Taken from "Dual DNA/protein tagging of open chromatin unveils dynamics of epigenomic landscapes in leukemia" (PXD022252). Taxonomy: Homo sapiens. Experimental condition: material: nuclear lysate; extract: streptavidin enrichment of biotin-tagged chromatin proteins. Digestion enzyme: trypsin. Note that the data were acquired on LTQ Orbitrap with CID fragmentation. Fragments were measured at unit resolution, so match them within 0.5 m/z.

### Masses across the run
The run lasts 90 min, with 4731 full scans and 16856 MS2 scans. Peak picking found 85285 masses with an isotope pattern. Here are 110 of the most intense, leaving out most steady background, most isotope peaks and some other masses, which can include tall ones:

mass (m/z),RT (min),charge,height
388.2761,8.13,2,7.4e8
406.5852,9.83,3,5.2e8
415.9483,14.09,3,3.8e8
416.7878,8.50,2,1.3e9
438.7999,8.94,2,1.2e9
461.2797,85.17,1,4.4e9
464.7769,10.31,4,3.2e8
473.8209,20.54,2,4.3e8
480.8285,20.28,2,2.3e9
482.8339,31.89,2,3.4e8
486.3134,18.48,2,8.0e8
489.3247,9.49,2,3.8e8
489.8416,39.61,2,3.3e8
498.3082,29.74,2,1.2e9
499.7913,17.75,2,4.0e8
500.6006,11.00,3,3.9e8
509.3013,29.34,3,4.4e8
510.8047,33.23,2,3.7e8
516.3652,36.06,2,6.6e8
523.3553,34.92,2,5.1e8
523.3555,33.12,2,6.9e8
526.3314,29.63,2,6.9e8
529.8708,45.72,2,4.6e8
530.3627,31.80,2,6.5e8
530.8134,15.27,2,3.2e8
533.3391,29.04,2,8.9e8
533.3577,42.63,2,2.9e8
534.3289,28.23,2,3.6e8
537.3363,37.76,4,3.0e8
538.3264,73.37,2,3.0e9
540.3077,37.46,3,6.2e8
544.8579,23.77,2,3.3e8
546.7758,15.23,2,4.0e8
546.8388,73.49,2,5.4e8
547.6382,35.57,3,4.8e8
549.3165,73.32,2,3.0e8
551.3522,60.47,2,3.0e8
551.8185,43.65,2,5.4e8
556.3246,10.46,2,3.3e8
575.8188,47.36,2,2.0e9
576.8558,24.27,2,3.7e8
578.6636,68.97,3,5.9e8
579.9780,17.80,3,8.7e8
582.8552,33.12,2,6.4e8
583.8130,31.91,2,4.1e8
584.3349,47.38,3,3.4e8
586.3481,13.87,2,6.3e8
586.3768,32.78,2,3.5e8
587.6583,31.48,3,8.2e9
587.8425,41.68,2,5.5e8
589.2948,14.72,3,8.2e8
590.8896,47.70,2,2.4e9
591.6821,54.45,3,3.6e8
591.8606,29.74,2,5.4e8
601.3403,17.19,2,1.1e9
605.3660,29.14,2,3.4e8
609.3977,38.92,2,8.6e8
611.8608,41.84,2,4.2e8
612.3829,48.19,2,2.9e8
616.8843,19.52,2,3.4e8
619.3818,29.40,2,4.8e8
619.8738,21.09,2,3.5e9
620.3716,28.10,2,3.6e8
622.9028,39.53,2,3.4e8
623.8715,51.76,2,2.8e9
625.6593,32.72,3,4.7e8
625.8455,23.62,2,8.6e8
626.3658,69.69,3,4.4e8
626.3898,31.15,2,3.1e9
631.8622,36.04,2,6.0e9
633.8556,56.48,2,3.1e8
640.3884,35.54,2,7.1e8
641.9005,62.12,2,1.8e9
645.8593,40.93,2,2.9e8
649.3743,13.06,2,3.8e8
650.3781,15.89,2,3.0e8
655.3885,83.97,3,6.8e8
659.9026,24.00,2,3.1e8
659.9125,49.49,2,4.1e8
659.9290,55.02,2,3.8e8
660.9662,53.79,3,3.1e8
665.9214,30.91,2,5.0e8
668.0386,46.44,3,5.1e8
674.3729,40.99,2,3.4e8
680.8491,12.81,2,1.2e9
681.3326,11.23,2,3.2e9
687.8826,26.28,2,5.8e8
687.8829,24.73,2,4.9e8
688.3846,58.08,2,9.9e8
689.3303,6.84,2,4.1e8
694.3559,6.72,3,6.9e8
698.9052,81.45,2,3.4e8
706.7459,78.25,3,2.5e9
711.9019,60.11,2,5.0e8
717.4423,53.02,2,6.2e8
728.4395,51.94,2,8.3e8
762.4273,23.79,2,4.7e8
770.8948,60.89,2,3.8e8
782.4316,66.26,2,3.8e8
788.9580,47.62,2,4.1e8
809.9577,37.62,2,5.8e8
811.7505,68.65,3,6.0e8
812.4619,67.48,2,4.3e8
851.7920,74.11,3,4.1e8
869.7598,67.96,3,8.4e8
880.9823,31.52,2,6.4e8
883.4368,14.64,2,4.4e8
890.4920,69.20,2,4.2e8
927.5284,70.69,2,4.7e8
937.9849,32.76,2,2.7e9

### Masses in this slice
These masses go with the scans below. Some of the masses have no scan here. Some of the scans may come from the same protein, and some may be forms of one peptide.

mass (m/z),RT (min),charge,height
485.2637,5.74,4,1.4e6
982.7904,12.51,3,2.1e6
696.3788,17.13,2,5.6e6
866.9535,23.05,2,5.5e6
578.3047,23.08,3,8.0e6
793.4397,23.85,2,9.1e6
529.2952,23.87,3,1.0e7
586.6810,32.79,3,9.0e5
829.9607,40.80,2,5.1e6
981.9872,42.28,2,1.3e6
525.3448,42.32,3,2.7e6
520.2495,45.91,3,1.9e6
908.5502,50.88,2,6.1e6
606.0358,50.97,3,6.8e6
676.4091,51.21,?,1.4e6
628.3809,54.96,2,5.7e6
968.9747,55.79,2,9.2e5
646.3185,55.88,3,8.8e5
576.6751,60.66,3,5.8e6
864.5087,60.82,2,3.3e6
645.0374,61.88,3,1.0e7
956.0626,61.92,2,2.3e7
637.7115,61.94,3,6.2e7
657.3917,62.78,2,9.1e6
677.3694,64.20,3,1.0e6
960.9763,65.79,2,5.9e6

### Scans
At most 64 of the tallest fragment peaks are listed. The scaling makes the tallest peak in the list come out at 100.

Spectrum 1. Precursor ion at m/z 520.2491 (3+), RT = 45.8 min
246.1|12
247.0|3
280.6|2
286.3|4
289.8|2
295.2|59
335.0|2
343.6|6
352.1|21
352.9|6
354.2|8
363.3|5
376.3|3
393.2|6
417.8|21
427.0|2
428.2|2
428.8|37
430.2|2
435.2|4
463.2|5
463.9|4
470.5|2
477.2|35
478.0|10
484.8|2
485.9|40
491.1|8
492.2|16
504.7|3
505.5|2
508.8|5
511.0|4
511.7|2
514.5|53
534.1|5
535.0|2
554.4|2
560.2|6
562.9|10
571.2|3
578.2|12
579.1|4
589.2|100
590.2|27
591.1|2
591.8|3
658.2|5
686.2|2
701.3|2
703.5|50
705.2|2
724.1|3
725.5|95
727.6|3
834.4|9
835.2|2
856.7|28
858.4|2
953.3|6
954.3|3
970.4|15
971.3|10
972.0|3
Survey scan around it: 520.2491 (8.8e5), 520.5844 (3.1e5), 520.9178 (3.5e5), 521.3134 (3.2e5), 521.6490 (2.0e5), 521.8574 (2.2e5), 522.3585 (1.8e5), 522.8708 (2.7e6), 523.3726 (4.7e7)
Proposed sequence: [+229.1629]-NFSFMNPGMER [0.99]
Protein: Protein kinase C theta type (PRKCQ, Q04759)
Assigned peaks: 246.1 = b_2^2; 295.2 = y_5^2; 352.1 = y_6^2; 417.8 = y_7^2; 428.8 = b_5^2; 435.2 = y_3; 485.9 = b_6^2; 492.2 = y_4; 514.5 = p-H2O^3; 562.9 = b_8^2; 578.2 = b_3; 579.1 = b_3+i; 589.2 = y_5; 590.2 = y_5+i; 703.5 = y_6; 725.5 = b_4; 834.4 = y_7; 835.2 = y_7+i; 970.4 = b_6; 971.3 = b_6+i

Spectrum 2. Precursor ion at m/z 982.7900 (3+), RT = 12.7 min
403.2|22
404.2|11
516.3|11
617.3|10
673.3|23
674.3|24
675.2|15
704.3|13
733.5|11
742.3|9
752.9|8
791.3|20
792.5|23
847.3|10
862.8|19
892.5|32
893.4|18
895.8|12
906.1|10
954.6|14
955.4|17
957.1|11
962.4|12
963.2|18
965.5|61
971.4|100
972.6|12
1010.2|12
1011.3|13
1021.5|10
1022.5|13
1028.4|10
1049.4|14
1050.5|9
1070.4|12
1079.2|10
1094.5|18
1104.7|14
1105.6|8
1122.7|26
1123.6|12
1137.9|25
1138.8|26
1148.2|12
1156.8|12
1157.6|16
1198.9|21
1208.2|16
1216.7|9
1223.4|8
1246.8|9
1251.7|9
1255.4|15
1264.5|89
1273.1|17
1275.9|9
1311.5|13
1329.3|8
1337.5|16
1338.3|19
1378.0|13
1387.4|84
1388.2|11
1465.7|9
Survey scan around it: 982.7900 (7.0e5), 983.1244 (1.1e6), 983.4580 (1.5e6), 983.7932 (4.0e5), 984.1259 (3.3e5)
Proposed sequence: none found

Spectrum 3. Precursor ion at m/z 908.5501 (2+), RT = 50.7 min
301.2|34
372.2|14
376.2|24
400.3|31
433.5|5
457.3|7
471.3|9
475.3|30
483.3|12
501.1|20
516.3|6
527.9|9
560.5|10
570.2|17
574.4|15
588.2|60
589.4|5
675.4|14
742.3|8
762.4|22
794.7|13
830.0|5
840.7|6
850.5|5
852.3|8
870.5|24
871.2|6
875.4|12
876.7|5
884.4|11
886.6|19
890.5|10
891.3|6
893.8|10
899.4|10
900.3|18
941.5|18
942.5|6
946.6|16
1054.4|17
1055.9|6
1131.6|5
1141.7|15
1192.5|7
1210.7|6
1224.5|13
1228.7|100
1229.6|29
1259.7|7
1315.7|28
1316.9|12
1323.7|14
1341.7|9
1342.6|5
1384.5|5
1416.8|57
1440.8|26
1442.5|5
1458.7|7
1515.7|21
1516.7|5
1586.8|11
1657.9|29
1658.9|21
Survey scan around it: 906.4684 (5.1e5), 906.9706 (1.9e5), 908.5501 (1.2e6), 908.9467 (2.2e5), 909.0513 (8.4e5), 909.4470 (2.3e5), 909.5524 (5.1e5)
Proposed sequence: [+229.1629]-AVTSPGQALSTVVK[+229.1629] [0.99]
Protein: ATPase family AAA domain-containing protein 2 (ATAD2, Q6PL18)
Assigned peaks: 301.2 = b_1; 372.2 = a_2; 376.2 = y_1; 400.3 = b_2; 457.3 = y_2-H2O; 475.3 = y_2; 483.3 = b_3-H2O; 501.1 = b_3; 560.5 = a_4; 570.2 = b_4-H2O; 574.4 = y_3; 588.2 = b_4; 589.4 = b_4+i; 675.4 = y_4; 742.3 = b_6; 762.4 = y_5; 852.3 = b_7-H2O; 870.5 = b_7; 875.4 = y_6; 899.4 = p-H2O^2; 941.5 = b_8; 942.5 = b_8+i; 946.6 = y_7; 1054.4 = b_9; 1131.6 = y_9; 1141.7 = b_10; 1210.7 = y_10-H2O; 1224.5 = b_11-H2O; 1228.7 = y_10; 1229.6 = y_10+i; 1315.7 = y_11; 1316.9 = y_11+i; 1323.7 = b_12-H2O; 1341.7 = b_12; 1342.6 = b_12+i; 1416.8 = y_12; 1440.8 = b_13; 1515.7 = y_13; 1516.7 = y_13+i

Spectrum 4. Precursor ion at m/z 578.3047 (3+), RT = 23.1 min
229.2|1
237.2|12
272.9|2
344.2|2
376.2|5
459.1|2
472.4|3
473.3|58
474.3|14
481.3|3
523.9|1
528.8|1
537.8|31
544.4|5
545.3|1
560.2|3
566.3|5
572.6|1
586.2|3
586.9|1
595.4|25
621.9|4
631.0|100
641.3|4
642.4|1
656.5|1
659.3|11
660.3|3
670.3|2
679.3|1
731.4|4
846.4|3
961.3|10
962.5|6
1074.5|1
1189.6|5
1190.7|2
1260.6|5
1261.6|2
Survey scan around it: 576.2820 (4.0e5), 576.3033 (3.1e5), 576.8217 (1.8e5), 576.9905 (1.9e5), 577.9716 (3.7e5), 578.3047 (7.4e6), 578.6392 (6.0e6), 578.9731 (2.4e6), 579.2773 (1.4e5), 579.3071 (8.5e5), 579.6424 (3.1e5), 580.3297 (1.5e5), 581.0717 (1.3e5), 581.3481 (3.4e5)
Proposed sequence: [+229.1629]-EN[+0.9840]GVTDDLDAPK[+229.1629] [0.98]
Protein: ATP-dependent RNA helicase DDX50 (DDX50, Q9BQ39)
Assigned peaks: 237.2 = y_2^2; 272.9 = y_3^2; 376.2 = y_1; 472.4 = b_7-H2O^2; 473.3 = y_2; 481.3 = b_7^2; 537.8 = b_8^2; 544.4 = y_3; 545.3 = y_3+i; 586.2 = b_9-H2O^2; 595.4 = b_9^2; 631.0 = b_10^2; 659.3 = y_4; 660.3 = y_4+i; 731.4 = b_5; 846.4 = b_6; 961.3 = b_7; 962.5 = b_7+i; 1074.5 = b_8; 1189.6 = b_9; 1190.7 = b_9+i; 1260.6 = b_10; 1261.6 = b_10+i

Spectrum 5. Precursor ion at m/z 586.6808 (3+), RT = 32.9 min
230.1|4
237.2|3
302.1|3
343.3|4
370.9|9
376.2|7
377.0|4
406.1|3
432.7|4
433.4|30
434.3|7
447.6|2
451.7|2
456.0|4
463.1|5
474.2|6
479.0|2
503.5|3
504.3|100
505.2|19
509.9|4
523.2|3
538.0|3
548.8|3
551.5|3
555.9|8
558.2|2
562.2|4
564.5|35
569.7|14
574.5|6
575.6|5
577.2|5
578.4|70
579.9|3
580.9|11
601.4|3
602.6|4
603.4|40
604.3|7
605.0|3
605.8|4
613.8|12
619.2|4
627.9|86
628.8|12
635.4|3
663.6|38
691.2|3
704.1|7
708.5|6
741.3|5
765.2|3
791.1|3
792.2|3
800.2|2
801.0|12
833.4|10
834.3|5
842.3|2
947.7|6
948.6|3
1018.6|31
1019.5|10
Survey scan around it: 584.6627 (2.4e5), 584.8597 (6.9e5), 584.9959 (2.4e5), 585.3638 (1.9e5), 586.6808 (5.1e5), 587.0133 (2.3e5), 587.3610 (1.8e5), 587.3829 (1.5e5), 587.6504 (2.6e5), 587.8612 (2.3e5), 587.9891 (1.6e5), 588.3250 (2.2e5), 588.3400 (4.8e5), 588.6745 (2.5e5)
Proposed sequence: [+229.1629]-LVYVENAHVAGK[+229.1629] [0.99]
Protein: Cytoskeleton-associated protein 5 (CKAP5, Q14008)
Assigned peaks: 343.3 = b_1; 370.9 = y_5^2; 376.2 = y_1; 433.4 = y_2; 434.3 = y_2+i; 504.3 = y_3; 505.2 = y_3+i; 569.7 = b_8-H2O^2 or b_8-NH3^2; 578.4 = b_8^2; 580.9 = p-H2O^3; 603.4 = y_4; 604.3 = y_4+i; 627.9 = b_9^2; 663.6 = b_10^2; 708.5 = y_11^2; 833.4 = b_5; 834.3 = b_5+i; 1018.6 = b_7; 1019.5 = b_7+i

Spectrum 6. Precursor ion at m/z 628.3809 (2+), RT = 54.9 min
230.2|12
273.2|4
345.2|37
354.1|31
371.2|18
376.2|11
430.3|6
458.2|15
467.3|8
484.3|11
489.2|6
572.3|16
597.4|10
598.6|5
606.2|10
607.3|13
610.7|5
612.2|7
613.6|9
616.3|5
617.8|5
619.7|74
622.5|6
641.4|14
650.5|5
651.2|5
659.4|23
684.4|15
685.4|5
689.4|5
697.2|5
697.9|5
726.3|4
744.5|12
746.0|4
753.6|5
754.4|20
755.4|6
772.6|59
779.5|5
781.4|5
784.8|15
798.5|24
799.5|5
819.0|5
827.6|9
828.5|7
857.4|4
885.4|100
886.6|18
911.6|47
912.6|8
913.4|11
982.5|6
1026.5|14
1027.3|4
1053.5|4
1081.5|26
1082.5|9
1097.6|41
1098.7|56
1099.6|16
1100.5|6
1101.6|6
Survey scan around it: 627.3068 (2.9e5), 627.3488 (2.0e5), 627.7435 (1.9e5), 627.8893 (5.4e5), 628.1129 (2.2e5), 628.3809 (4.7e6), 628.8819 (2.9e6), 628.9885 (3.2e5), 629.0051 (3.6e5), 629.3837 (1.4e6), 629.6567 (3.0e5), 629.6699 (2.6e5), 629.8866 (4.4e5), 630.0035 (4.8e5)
Proposed sequence: [+229.1629]-DLNSILPVR [0.99]
Protein: Poly(A) RNA polymerase GLD2 (TENT2, Q6PIY7)
Assigned peaks: 345.2 = b_1; 354.1 = y_3-NH3; 371.2 = y_3; 430.3 = a_2; 458.2 = b_2; 467.3 = y_4-NH3; 484.3 = y_4; 572.3 = b_3; 597.4 = y_5; 598.6 = y_5+i; 619.7 = p-H2O^2; 659.4 = b_4; 684.4 = y_6; 685.4 = y_6+i; 754.4 = b_5-H2O; 772.6 = b_5; 781.4 = y_7-NH3; 798.5 = y_7; 799.5 = y_7+i; 885.4 = b_6; 911.6 = y_8; 912.6 = y_8+i; 982.5 = b_7; 1081.5 = b_8; 1082.5 = b_8+i

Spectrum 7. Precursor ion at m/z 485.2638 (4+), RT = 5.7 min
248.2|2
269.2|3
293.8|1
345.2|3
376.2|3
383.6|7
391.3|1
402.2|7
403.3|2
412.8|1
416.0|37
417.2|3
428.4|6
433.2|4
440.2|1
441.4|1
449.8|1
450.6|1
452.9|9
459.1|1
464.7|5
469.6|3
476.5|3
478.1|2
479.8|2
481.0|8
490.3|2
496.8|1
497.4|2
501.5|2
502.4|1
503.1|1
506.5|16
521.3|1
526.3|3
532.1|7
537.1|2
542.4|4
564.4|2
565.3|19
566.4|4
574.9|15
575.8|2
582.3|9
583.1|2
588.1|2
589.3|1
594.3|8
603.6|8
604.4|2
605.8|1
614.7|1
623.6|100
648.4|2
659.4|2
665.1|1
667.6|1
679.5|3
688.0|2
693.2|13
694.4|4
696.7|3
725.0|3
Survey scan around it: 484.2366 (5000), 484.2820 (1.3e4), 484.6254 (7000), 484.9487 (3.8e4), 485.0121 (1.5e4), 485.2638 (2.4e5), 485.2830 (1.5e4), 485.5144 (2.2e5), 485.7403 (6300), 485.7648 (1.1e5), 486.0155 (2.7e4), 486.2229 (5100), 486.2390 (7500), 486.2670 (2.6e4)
Proposed sequence: unassigned

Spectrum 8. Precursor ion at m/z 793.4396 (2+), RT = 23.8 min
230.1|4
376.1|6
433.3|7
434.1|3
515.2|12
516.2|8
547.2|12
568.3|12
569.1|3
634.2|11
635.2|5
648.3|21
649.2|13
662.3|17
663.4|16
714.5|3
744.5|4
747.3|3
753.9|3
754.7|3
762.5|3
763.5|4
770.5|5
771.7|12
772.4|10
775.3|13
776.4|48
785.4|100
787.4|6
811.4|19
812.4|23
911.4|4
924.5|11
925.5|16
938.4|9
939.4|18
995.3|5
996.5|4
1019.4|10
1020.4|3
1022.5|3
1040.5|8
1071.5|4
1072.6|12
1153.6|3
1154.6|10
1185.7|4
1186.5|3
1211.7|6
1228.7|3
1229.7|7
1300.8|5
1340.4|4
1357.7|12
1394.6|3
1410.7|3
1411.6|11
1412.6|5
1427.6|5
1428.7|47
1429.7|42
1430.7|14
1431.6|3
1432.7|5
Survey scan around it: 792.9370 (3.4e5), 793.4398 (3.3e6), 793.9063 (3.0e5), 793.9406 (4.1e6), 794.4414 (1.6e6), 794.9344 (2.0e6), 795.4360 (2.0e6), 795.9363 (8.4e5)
Proposed sequence: [+229.1629]-GNNFLYTNGK[+229.1629] [0.99]
Protein: WD repeat-containing protein 1 (WDR1, O75083)
Assigned peaks: 376.1 = y_1; 433.3 = y_2; 515.2 = b_3; 547.2 = y_3; 634.2 = a_4; 648.3 = y_4; 662.3 = b_4; 747.3 = a_5; 775.3 = b_5; 785.4 = p-NH3^2; 811.4 = y_5; 924.5 = y_6; 938.4 = b_6; 1022.5 = b_7-NH3; 1071.5 = y_7; 1153.6 = b_8; 1185.7 = y_8; 1186.5 = y_8+i

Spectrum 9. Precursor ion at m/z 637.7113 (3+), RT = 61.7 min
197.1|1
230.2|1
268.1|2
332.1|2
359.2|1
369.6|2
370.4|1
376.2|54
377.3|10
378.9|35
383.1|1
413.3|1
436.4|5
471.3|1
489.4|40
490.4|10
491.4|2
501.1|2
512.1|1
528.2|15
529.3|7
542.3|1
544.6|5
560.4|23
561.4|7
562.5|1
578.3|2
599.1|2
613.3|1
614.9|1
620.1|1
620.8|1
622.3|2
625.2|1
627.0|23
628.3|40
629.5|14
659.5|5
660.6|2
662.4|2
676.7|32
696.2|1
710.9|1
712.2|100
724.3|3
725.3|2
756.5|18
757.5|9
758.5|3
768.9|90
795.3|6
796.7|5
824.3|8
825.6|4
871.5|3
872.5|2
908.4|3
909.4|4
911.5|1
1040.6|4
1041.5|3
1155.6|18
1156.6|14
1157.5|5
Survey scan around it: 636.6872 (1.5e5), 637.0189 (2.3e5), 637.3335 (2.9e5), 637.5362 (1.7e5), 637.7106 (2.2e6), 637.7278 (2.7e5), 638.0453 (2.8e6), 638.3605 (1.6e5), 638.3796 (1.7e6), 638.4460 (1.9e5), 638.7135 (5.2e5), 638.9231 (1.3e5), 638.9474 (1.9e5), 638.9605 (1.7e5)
Proposed sequence: [+229.1629]-EGLVPVSEDPVAIK[+229.1629] [0.99]
Protein: Ubiquitin carboxyl-terminal hydrolase 10 (USP10, Q14694)
Assigned peaks: 376.2 = y_1; 377.3 = y_1+i; 378.9 = y_5^2; 436.4 = y_6^2; 489.4 = y_2; 490.4 = y_2+i; 544.6 = y_8^2; 560.4 = y_3; 561.4 = y_3+i; 578.3 = b_9^2; 627.0 = b_10^2; 628.3 = b_4; 629.5 = b_4+i; 659.5 = y_4; 660.6 = y_4+i; 676.7 = b_11^2; 712.2 = b_12^2; 756.5 = y_5; 757.5 = y_5+i; 768.9 = b_13^2; 824.3 = b_6; 871.5 = y_6; 872.5 = y_6+i; 911.5 = b_7; 1040.6 = b_8; 1041.5 = b_8+i; 1155.6 = b_9; 1156.6 = b_9+i

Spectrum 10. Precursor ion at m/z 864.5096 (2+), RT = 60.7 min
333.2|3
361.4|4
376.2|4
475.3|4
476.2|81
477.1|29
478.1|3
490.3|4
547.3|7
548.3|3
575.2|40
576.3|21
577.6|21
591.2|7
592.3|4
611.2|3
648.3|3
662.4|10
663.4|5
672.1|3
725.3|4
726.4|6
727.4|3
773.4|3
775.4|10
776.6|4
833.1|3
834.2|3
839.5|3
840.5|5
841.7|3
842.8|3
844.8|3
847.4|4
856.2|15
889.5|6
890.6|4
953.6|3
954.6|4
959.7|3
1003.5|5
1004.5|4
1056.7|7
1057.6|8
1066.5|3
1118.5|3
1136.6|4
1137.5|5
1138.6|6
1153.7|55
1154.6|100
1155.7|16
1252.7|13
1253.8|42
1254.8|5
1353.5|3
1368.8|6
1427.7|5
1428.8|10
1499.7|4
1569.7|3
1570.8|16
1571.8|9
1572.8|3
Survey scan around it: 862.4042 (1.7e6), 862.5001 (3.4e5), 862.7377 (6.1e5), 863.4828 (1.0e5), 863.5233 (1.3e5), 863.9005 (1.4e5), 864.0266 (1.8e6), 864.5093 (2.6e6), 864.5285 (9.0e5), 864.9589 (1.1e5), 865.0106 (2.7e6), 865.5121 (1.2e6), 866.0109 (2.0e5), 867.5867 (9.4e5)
Proposed sequence: [+229.1629]-MDVPPAILATNK[+229.1629] [0.99]
Protein: Bifunctional 3'-5' exonuclease/ATP-dependent helicase WRN (WRN, Q14191)
Assigned peaks: 333.2 = a_1; 376.2 = y_1; 476.2 = b_2; 477.1 = b_2+i; 490.3 = y_2; 547.3 = a_3; 575.2 = b_3; 577.6 = y_9^2; 591.2 = y_3; 592.3 = y_3+i; 662.4 = y_4; 663.4 = y_4+i; 775.4 = y_5; 776.6 = y_5+i; 840.5 = b_6; 856.2 = p-NH3^2; 953.6 = b_7; 959.7 = y_7; 1056.7 = y_8; 1066.5 = b_8; 1136.6 = y_9-NH3; 1137.5 = b_9; 1153.7 = y_9; 1252.7 = y_10

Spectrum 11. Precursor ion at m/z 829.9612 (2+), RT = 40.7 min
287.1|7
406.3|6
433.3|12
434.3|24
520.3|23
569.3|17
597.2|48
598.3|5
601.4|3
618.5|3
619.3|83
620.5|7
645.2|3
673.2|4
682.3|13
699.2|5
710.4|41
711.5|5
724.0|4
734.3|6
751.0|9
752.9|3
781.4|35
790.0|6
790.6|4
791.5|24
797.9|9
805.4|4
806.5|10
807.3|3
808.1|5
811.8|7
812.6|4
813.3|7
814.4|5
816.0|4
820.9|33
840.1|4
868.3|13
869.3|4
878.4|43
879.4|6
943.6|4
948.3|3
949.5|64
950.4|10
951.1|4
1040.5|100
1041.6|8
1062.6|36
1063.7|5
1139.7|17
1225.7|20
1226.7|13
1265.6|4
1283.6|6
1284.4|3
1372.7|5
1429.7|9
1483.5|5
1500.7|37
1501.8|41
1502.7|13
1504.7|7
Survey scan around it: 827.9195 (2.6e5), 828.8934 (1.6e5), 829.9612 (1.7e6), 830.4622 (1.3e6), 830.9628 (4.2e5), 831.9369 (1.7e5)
Proposed sequence: [+229.1629]-GFYIASGDVSGK[+229.1629] [0.99]
Protein: WD repeat-containing protein 1 (WDR1, O75083)
Assigned peaks: 287.1 = b_1; 406.3 = a_2; 433.3 = y_2; 434.3 = b_2; 520.3 = y_3; 569.3 = a_3; 597.2 = b_3; 598.3 = b_3+i; 601.4 = y_4-H2O; 619.3 = y_4; 682.3 = a_4; 710.4 = b_4; 711.5 = b_4+i; 781.4 = b_5; 791.5 = y_6; 820.9 = p-H2O^2; 868.3 = b_6; 869.3 = b_6+i; 878.4 = y_7; 879.4 = y_7+i; 949.5 = y_8; 950.4 = y_8+i; 1040.5 = b_8; 1041.6 = b_8+i; 1062.6 = y_9; 1063.7 = y_9+i; 1139.7 = b_9; 1225.7 = y_10; 1265.6 = b_11-H2O; 1283.6 = b_11; 1284.4 = b_11+i; 1372.7 = y_11

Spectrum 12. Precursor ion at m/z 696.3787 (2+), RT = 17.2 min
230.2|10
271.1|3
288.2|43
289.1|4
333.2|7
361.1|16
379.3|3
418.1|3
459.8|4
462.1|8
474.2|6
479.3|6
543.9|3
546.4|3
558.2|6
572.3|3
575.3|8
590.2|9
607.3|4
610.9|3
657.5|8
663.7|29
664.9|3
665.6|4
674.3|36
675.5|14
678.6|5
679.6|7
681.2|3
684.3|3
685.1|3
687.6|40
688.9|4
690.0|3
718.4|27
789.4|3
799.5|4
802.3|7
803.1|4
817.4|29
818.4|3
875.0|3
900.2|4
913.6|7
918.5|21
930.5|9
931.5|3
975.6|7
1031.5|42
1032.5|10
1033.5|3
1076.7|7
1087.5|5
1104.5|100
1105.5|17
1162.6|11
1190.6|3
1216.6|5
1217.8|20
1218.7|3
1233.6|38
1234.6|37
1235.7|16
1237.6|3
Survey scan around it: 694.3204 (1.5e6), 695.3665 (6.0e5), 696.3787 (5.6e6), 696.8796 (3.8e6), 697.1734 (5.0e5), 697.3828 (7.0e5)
Proposed sequence: [+229.1629]-MTQQVTGELR [0.99]
Protein: Bifunctional 3'-5' exonuclease/ATP-dependent helicase WRN (WRN, Q14191)
Assigned peaks: 271.1 = y_2-NH3; 288.2 = y_2; 333.2 = a_1; 361.1 = b_1; 462.1 = b_2; 474.2 = y_4; 558.2 = y_5-NH3; 572.3 = b_3-H2O; 575.3 = y_5; 590.2 = b_3; 674.3 = y_6; 675.5 = y_6+i; 687.6 = p-H2O^2; 718.4 = b_4; 789.4 = a_5; 799.5 = b_5-H2O; 817.4 = b_5; 818.4 = b_5+i; 918.5 = b_6; 930.5 = y_8; 931.5 = y_8+i; 1031.5 = y_9; 1032.5 = y_9+i; 1087.5 = b_8-NH3; 1104.5 = b_8; 1105.5 = b_8+i; 1217.8 = b_9; 1218.7 = b_9+i

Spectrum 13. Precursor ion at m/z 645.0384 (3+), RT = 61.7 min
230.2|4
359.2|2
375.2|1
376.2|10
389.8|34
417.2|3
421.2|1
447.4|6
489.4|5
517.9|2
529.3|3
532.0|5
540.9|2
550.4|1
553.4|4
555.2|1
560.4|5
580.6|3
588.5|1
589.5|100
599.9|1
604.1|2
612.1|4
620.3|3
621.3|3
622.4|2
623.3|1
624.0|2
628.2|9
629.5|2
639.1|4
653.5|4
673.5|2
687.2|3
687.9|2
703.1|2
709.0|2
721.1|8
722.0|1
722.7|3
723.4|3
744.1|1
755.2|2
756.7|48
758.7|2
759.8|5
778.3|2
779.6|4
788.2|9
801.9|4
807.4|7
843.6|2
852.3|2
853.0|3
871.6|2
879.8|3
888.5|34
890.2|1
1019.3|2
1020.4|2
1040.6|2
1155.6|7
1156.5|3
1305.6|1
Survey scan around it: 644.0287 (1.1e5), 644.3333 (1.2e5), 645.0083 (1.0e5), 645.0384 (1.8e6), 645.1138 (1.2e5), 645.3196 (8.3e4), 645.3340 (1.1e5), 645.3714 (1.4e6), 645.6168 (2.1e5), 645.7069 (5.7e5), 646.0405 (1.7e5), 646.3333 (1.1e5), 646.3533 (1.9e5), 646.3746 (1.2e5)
Proposed sequence: unassigned

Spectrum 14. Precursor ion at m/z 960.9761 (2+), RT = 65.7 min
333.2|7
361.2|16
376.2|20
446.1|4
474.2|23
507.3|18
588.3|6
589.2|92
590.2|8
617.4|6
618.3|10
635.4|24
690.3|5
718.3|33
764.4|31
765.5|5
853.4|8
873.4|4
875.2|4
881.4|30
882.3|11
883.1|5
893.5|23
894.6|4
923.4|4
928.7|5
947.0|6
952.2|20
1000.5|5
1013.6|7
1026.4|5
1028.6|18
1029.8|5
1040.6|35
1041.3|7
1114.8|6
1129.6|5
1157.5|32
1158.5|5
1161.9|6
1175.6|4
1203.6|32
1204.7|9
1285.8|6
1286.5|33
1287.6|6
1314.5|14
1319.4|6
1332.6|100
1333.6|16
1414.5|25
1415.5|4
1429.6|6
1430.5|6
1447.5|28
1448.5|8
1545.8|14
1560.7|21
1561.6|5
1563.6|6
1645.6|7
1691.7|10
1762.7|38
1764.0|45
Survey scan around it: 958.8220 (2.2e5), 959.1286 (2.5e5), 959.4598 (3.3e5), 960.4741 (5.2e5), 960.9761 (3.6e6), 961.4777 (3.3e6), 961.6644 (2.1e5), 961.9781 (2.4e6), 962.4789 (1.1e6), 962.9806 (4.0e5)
Proposed sequence: [+229.1629]-MLDEYFEEQMK[+229.1629] [0.99]
Protein: Probable ATP-dependent RNA helicase DDX27 (DDX27, Q96GQ7)
Assigned peaks: 333.2 = a_1; 361.2 = b_1; 376.2 = y_1; 446.1 = a_2; 474.2 = b_2; 507.3 = y_2; 589.2 = b_3; 590.2 = b_3+i; 617.4 = y_3-H2O; 618.3 = y_3-NH3; 635.4 = y_3; 690.3 = a_4; 718.3 = b_4; 764.4 = y_4; 765.5 = y_4+i; 853.4 = a_5; 881.4 = b_5; 882.3 = b_5+i; 893.5 = y_5; 894.6 = y_5+i; 952.2 = p-H2O^2; 1000.5 = a_6; 1028.6 = b_6; 1040.6 = y_6; 1129.6 = a_7; 1157.5 = b_7; 1158.5 = b_7+i; 1203.6 = y_7; 1204.7 = y_7+i; 1286.5 = b_8; 1287.6 = b_8+i; 1314.5 = y_8-H2O; 1332.6 = y_8; 1333.6 = y_8+i; 1414.5 = b_9; 1415.5 = b_9+i; 1429.6 = y_9-H2O; 1430.5 = y_9-NH3; 1447.5 = y_9; 1448.5 = y_9+i; 1545.8 = b_10; 1560.7 = y_10; 1561.6 = y_10+i

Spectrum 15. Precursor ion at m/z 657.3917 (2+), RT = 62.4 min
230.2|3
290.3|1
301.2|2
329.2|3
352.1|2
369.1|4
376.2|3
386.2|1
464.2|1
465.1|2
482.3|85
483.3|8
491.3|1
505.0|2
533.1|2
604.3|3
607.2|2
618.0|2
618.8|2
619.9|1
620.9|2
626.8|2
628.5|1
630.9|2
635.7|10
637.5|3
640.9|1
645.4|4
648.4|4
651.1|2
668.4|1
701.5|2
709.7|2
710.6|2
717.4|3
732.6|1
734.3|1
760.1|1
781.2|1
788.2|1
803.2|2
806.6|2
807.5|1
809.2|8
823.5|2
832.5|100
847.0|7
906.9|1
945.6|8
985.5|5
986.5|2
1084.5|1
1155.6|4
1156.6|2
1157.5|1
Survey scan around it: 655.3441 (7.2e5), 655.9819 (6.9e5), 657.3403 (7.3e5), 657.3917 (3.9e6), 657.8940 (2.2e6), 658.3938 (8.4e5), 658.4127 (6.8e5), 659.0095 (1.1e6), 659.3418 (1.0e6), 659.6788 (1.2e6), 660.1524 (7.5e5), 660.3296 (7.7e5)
Proposed sequence: [+229.1629]-VGFALDLPPR [0.99]
Protein: WW domain-binding protein 11 (WBP11, Q9Y2W2)
Assigned peaks: 329.2 = b_1; 352.1 = y_3-NH3; 369.1 = y_3; 482.3 = y_4; 483.3 = y_4+i; 604.3 = b_4; 648.4 = p-H2O^2; 717.4 = b_5; 832.5 = b_6; 945.6 = b_7; 985.5 = y_9; 986.5 = y_9+i

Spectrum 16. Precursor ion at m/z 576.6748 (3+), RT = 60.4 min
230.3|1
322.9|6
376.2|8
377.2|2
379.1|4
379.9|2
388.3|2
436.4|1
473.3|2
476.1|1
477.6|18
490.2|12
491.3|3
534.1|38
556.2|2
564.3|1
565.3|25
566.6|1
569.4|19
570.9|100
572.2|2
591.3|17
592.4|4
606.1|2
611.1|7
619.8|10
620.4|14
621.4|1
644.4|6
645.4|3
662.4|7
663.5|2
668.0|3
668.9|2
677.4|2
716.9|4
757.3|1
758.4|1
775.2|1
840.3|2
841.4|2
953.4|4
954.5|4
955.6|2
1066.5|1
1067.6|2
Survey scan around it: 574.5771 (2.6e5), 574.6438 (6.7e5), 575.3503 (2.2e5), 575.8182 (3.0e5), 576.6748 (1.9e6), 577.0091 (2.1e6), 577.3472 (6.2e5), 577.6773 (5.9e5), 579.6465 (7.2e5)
The same neutral mass as scan 10, at another charge and at about the same time. Recurring here: scan 10's b_2, b_6, b_7, y_1, y_2, y_3 and y_4.
Proposed sequence: [+229.1629]-MDVPPAILATNK[+229.1629] [0.99]
Protein: Bifunctional 3'-5' exonuclease/ATP-dependent helicase WRN (WRN, Q14191)
Assigned peaks: 376.2 = y_1; 377.2 = y_1+i; 473.3 = y_2-NH3; 476.1 = b_2; 477.6 = b_7^2; 490.2 = y_2; 491.3 = y_2+i; 534.1 = b_8^2; 569.4 = b_9^2; 570.9 = p-H2O^3; 591.3 = y_3; 592.4 = y_3+i; 619.8 = b_10^2; 662.4 = y_4; 663.5 = y_4+i; 668.0 = b_11-H2O^2; 840.3 = b_6; 953.4 = b_7

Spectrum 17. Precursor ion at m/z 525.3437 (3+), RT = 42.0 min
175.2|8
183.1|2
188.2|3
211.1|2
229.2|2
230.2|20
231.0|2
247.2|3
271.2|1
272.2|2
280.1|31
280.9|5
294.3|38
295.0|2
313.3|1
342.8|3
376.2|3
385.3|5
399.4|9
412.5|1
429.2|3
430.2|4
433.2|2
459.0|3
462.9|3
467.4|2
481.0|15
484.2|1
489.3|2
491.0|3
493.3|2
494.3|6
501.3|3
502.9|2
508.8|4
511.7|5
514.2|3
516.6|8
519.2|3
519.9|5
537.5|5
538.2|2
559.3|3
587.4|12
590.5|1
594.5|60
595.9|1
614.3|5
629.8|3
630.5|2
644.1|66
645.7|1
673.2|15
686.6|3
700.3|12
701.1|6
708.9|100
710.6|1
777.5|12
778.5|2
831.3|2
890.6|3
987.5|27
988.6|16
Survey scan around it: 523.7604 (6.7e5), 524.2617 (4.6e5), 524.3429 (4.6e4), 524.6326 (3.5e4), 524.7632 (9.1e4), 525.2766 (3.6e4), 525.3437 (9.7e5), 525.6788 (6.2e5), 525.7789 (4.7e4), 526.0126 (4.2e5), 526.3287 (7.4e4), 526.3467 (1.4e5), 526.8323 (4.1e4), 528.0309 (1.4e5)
Proposed sequence: [+229.1629]-K[+229.1629]PIYINVIR [0.99]
Protein: Heparan sulfate 2-O-sulfotransferase 1 (HS2ST1, Q7LGA3)
Assigned peaks: 175.2 = y_1; 294.3 = b_1^2; 342.8 = b_2^2; 399.4 = b_3^2; 481.0 = b_4^2; 494.3 = y_8^2; 501.3 = y_4; 537.5 = b_5^2; 559.3 = a_1; 587.4 = b_1; 594.5 = b_6^2; 614.3 = y_5; 644.1 = b_7^2; 700.3 = b_8^2; 777.5 = y_6; 778.5 = y_6+i; 987.5 = y_8; 988.6 = y_8+i

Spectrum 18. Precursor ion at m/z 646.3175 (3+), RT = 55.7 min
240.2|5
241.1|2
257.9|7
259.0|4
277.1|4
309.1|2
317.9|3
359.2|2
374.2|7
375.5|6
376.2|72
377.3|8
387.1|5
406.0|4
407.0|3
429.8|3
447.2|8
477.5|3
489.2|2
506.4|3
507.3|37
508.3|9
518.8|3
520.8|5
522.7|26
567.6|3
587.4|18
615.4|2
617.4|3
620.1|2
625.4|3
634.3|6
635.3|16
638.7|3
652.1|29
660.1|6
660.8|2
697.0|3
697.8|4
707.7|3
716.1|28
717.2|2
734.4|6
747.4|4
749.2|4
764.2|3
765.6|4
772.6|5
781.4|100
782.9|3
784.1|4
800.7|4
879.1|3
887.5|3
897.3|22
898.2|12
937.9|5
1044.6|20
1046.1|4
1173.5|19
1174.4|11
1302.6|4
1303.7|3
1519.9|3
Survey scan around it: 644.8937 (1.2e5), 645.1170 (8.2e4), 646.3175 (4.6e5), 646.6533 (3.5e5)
Compared with scan 14, the neutral mass is about 15.99 Da heavier. Shared peaks include that scan's y_1, y_2 and y_3. Moved by the same mass: scan 14's b_4 to 734.4, b_5 to 897.3, b_6 to 1044.6, b_7 to 1173.5, b_8 to 1302.6.
Proposed sequence: [+229.1629]-M[+15.9949]LDEYFEEQMK[+229.1629] [0.99]
Protein: Probable ATP-dependent RNA helicase DDX27 (DDX27, Q96GQ7)
Assigned peaks: 376.2 = y_1; 447.2 = y_5^2; 507.3 = y_2; 508.3 = y_2+i; 520.8 = y_6^2; 522.7 = b_6^2; 587.4 = b_7^2 or b_3-H2O; 617.4 = y_3-H2O; 635.3 = y_3; 652.1 = b_8^2; 734.4 = b_4; 747.4 = y_4-NH3; 897.3 = b_5; 898.2 = b_5+i; 1044.6 = b_6; 1173.5 = b_7; 1174.4 = b_7+i; 1302.6 = b_8; 1303.7 = b_8+i

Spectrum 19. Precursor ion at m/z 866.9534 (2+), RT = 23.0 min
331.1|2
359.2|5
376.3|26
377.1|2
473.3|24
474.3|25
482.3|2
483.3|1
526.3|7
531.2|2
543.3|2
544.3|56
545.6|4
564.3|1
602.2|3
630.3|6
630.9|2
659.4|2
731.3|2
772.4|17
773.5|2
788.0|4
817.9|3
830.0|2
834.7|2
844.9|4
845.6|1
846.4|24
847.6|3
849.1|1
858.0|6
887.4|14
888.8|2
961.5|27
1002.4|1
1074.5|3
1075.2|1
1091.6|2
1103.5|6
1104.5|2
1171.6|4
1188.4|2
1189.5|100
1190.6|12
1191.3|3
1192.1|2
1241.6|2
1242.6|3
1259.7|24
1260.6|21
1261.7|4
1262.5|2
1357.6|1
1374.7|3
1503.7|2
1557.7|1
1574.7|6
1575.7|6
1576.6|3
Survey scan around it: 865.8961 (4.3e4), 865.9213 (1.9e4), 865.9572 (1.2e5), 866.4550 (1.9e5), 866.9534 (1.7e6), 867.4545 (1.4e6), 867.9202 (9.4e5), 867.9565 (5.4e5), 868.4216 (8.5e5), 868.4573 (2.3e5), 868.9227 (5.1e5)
The same neutral mass as scan 4, in a different charge state and at about the same time. Shared peaks include that scan's b_7, b_8, b_9, b_10, y_1, y_2, y_3 and y_4.
Proposed sequence: [+229.1629]-EN[+0.9840]GVTDDLDAPK[+229.1629] [0.99]
Protein: ATP-dependent RNA helicase DDX50 (DDX50, Q9BQ39)
Assigned peaks: 331.1 = a_1; 359.2 = b_1; 376.3 = y_1; 377.1 = y_1+i; 473.3 = y_2; 474.3 = b_2; 526.3 = y_3-H2O; 543.3 = y_8-H2O^2; 544.3 = y_3; 630.3 = b_4; 659.4 = y_4; 731.3 = b_5; 772.4 = y_5; 773.5 = y_5+i; 846.4 = b_6; 858.0 = p-H2O^2; 887.4 = y_6; 961.5 = b_7; 1074.5 = b_8; 1103.5 = y_8; 1104.5 = y_8+i; 1171.6 = b_9-H2O; 1189.5 = b_9; 1190.6 = b_9+i; 1241.6 = y_10-H2O; 1259.7 = y_10; 1260.6 = b_10; 1261.7 = b_10+i; 1374.7 = y_11

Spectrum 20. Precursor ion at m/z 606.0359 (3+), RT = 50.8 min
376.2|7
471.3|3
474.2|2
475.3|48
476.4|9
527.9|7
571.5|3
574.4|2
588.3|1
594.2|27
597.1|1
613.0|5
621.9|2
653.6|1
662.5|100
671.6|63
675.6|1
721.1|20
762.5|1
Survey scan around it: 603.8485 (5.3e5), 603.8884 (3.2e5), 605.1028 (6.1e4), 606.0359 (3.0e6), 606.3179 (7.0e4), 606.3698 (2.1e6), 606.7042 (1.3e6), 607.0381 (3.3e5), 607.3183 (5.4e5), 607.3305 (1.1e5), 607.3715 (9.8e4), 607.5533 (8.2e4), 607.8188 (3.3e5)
Same neutral mass as scan 3, in a different charge state and at about the same time. The peaks in common include scan 3's b_4, y_1, y_2, y_3 and y_5.
Proposed sequence: [+229.1629]-AVTSPGQALSTVVK[+229.1629] [0.99]
Protein: ATPase family AAA domain-containing protein 2 (ATAD2, Q6PL18)
Assigned peaks: 376.2 = y_1; 471.3 = b_8^2; 475.3 = y_2; 476.4 = y_2+i; 527.9 = b_9^2; 571.5 = b_10^2; 574.4 = y_3; 588.3 = b_4; 613.0 = b_11-H2O^2; 621.9 = b_11^2; 662.5 = b_12-H2O^2; 671.6 = b_12^2; 721.1 = b_13^2; 762.5 = y_5

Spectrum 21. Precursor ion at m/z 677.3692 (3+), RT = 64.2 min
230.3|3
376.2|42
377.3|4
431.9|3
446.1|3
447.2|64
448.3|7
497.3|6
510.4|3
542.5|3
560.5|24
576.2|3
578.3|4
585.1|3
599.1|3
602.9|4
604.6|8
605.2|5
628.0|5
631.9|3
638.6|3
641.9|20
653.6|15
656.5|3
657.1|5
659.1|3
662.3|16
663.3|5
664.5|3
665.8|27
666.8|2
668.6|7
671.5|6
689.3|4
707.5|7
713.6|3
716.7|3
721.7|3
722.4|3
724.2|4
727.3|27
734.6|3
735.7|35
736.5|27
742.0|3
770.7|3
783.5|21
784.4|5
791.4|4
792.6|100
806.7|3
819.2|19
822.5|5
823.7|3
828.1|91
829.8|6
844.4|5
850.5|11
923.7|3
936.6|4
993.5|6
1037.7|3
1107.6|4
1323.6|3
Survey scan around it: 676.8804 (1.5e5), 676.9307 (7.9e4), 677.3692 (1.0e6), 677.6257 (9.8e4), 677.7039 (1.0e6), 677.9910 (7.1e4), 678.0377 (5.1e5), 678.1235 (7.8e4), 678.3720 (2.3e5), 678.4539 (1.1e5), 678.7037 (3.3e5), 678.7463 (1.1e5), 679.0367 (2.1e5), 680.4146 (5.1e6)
Proposed sequence: [+229.1629]-NFSTSNLNTDFLAK[+229.1629] [0.99]
Protein: Mdm2-binding protein (MTBP, Q96DY7)
Assigned peaks: 376.2 = y_1; 377.3 = y_1+i; 447.2 = y_2; 448.3 = y_2+i; 497.3 = b_7^2; 542.5 = y_3-H2O; 560.5 = y_3; 578.3 = b_3; 653.6 = b_10-H2O^2; 662.3 = b_10^2 or b_4-NH3; 707.5 = y_4; 727.3 = y_11^2 or b_11-H2O^2; 735.7 = b_11^2; 770.7 = y_12^2; 783.5 = b_12-H2O^2; 792.6 = b_12^2; 819.2 = b_13-H2O^2; 822.5 = y_5; 823.7 = y_5+i; 828.1 = b_13^2; 923.7 = y_6; 993.5 = b_7; 1037.7 = y_7; 1107.6 = b_8; 1323.6 = b_10

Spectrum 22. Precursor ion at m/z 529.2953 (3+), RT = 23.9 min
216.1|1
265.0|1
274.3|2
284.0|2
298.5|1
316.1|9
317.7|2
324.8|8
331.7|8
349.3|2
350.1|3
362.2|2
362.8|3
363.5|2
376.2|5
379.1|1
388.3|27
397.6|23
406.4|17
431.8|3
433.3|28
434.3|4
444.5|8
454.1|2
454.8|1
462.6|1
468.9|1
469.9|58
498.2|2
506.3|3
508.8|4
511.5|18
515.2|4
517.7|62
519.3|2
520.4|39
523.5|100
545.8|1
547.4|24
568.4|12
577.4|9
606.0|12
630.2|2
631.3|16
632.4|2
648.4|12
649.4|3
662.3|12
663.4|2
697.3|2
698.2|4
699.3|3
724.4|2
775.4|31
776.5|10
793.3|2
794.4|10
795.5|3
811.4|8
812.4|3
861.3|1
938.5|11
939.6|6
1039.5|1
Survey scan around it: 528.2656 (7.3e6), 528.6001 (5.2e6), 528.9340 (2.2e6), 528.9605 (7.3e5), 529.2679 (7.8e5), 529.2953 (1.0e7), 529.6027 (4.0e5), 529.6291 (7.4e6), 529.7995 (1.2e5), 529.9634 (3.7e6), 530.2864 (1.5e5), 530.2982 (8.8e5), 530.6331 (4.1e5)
The same neutral mass as scan 8, at another charge and at about the same time. The peaks in common include scan 8's b_4, b_5, b_6, y_1, y_2, y_3, y_4 and y_5.
Proposed sequence: [+229.1629]-GNNFLYTNGK[+229.1629] [0.99]
Protein: WD repeat-containing protein 1 (WDR1, O75083)
Assigned peaks: 274.3 = y_3^2; 324.8 = y_4^2; 376.2 = y_1; 388.3 = b_5^2; 406.4 = y_5^2; 433.3 = y_2; 434.3 = y_2+i; 469.9 = b_6^2; 511.5 = b_7-H2O^2; 515.2 = b_3; 520.4 = b_7^2; 523.5 = p-H2O^3; 547.4 = y_3; 568.4 = b_8-H2O^2; 577.4 = b_8^2; 606.0 = b_9^2; 631.3 = y_4-NH3; 632.4 = y_4-NH3+i; 648.4 = y_4; 649.4 = y_4+i; 662.3 = b_4; 663.4 = b_4+i; 775.4 = b_5; 776.5 = b_5+i; 794.4 = y_5-NH3; 795.5 = y_5-NH3+i; 811.4 = y_5; 812.4 = y_5+i; 938.5 = b_6; 939.6 = b_6+i; 1039.5 = b_7

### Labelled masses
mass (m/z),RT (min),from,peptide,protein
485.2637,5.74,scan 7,unknown,-
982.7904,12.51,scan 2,unknown,-
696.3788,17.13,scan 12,[+229.1629]-MTQQVTGELR,WRN
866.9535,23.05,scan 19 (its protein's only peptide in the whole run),[+229.1629]-EN[+0.9840]GVTDDLDAPK[+229.1629],DDX50 (rests on one peptide)
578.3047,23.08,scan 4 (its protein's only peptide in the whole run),[+229.1629]-EN[+0.9840]GVTDDLDAPK[+229.1629],DDX50 (rests on one peptide)
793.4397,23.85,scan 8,[+229.1629]-GNNFLYTNGK[+229.1629],WDR1
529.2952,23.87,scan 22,[+229.1629]-GNNFLYTNGK[+229.1629],WDR1
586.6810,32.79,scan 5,[+229.1629]-LVYVENAHVAGK[+229.1629],CKAP5
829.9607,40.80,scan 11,[+229.1629]-GFYIASGDVSGK[+229.1629],WDR1
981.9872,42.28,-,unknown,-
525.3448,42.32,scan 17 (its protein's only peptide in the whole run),[+229.1629]-K[+229.1629]PIYINVIR,HS2ST1 (rests on one peptide)
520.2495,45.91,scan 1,[+229.1629]-NFSFMNPGMER,PRKCQ
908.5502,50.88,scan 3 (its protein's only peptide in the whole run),[+229.1629]-AVTSPGQALSTVVK[+229.1629],ATAD2 (rests on one peptide)
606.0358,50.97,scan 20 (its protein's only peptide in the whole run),[+229.1629]-AVTSPGQALSTVVK[+229.1629],ATAD2 (rests on one peptide)
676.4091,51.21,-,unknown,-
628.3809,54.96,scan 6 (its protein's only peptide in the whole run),[+229.1629]-DLNSILPVR,TENT2 (rests on one peptide)
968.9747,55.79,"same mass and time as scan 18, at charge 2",[+229.1629]-M[+15.9949]LDEYFEEQMK[+229.1629],DDX27
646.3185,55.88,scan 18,[+229.1629]-M[+15.9949]LDEYFEEQMK[+229.1629],DDX27
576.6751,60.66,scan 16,[+229.1629]-MDVPPAILATNK[+229.1629],WRN
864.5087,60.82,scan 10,[+229.1629]-MDVPPAILATNK[+229.1629],WRN
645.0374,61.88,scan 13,unknown,-
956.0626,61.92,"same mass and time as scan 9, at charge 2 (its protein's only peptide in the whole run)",[+229.1629]-EGLVPVSEDPVAIK[+229.1629],USP10 (rests on one peptide)
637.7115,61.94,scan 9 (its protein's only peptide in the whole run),[+229.1629]-EGLVPVSEDPVAIK[+229.1629],USP10 (rests on one peptide)
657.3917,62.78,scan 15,[+229.1629]-VGFALDLPPR,WBP11
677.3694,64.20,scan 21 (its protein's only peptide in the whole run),[+229.1629]-NFSTSNLNTDFLAK[+229.1629],MTBP (rests on one peptide)
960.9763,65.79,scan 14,[+229.1629]-MLDEYFEEQMK[+229.1629],DDX27

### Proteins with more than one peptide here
- Scans 8, 11 and 22: 2 peptides of WD repeat-containing protein 1 (WDR1, O75083). These scans cover residues 29-38 and 70-81 of its 606 residues.
- Scans 10, 12 and 16: 2 peptides of Bifunctional 3'-5' exonuclease/ATP-dependent helicase WRN (WRN, Q14191). These scans cover residues 776-785 and 1171-1182 of its 1432 residues.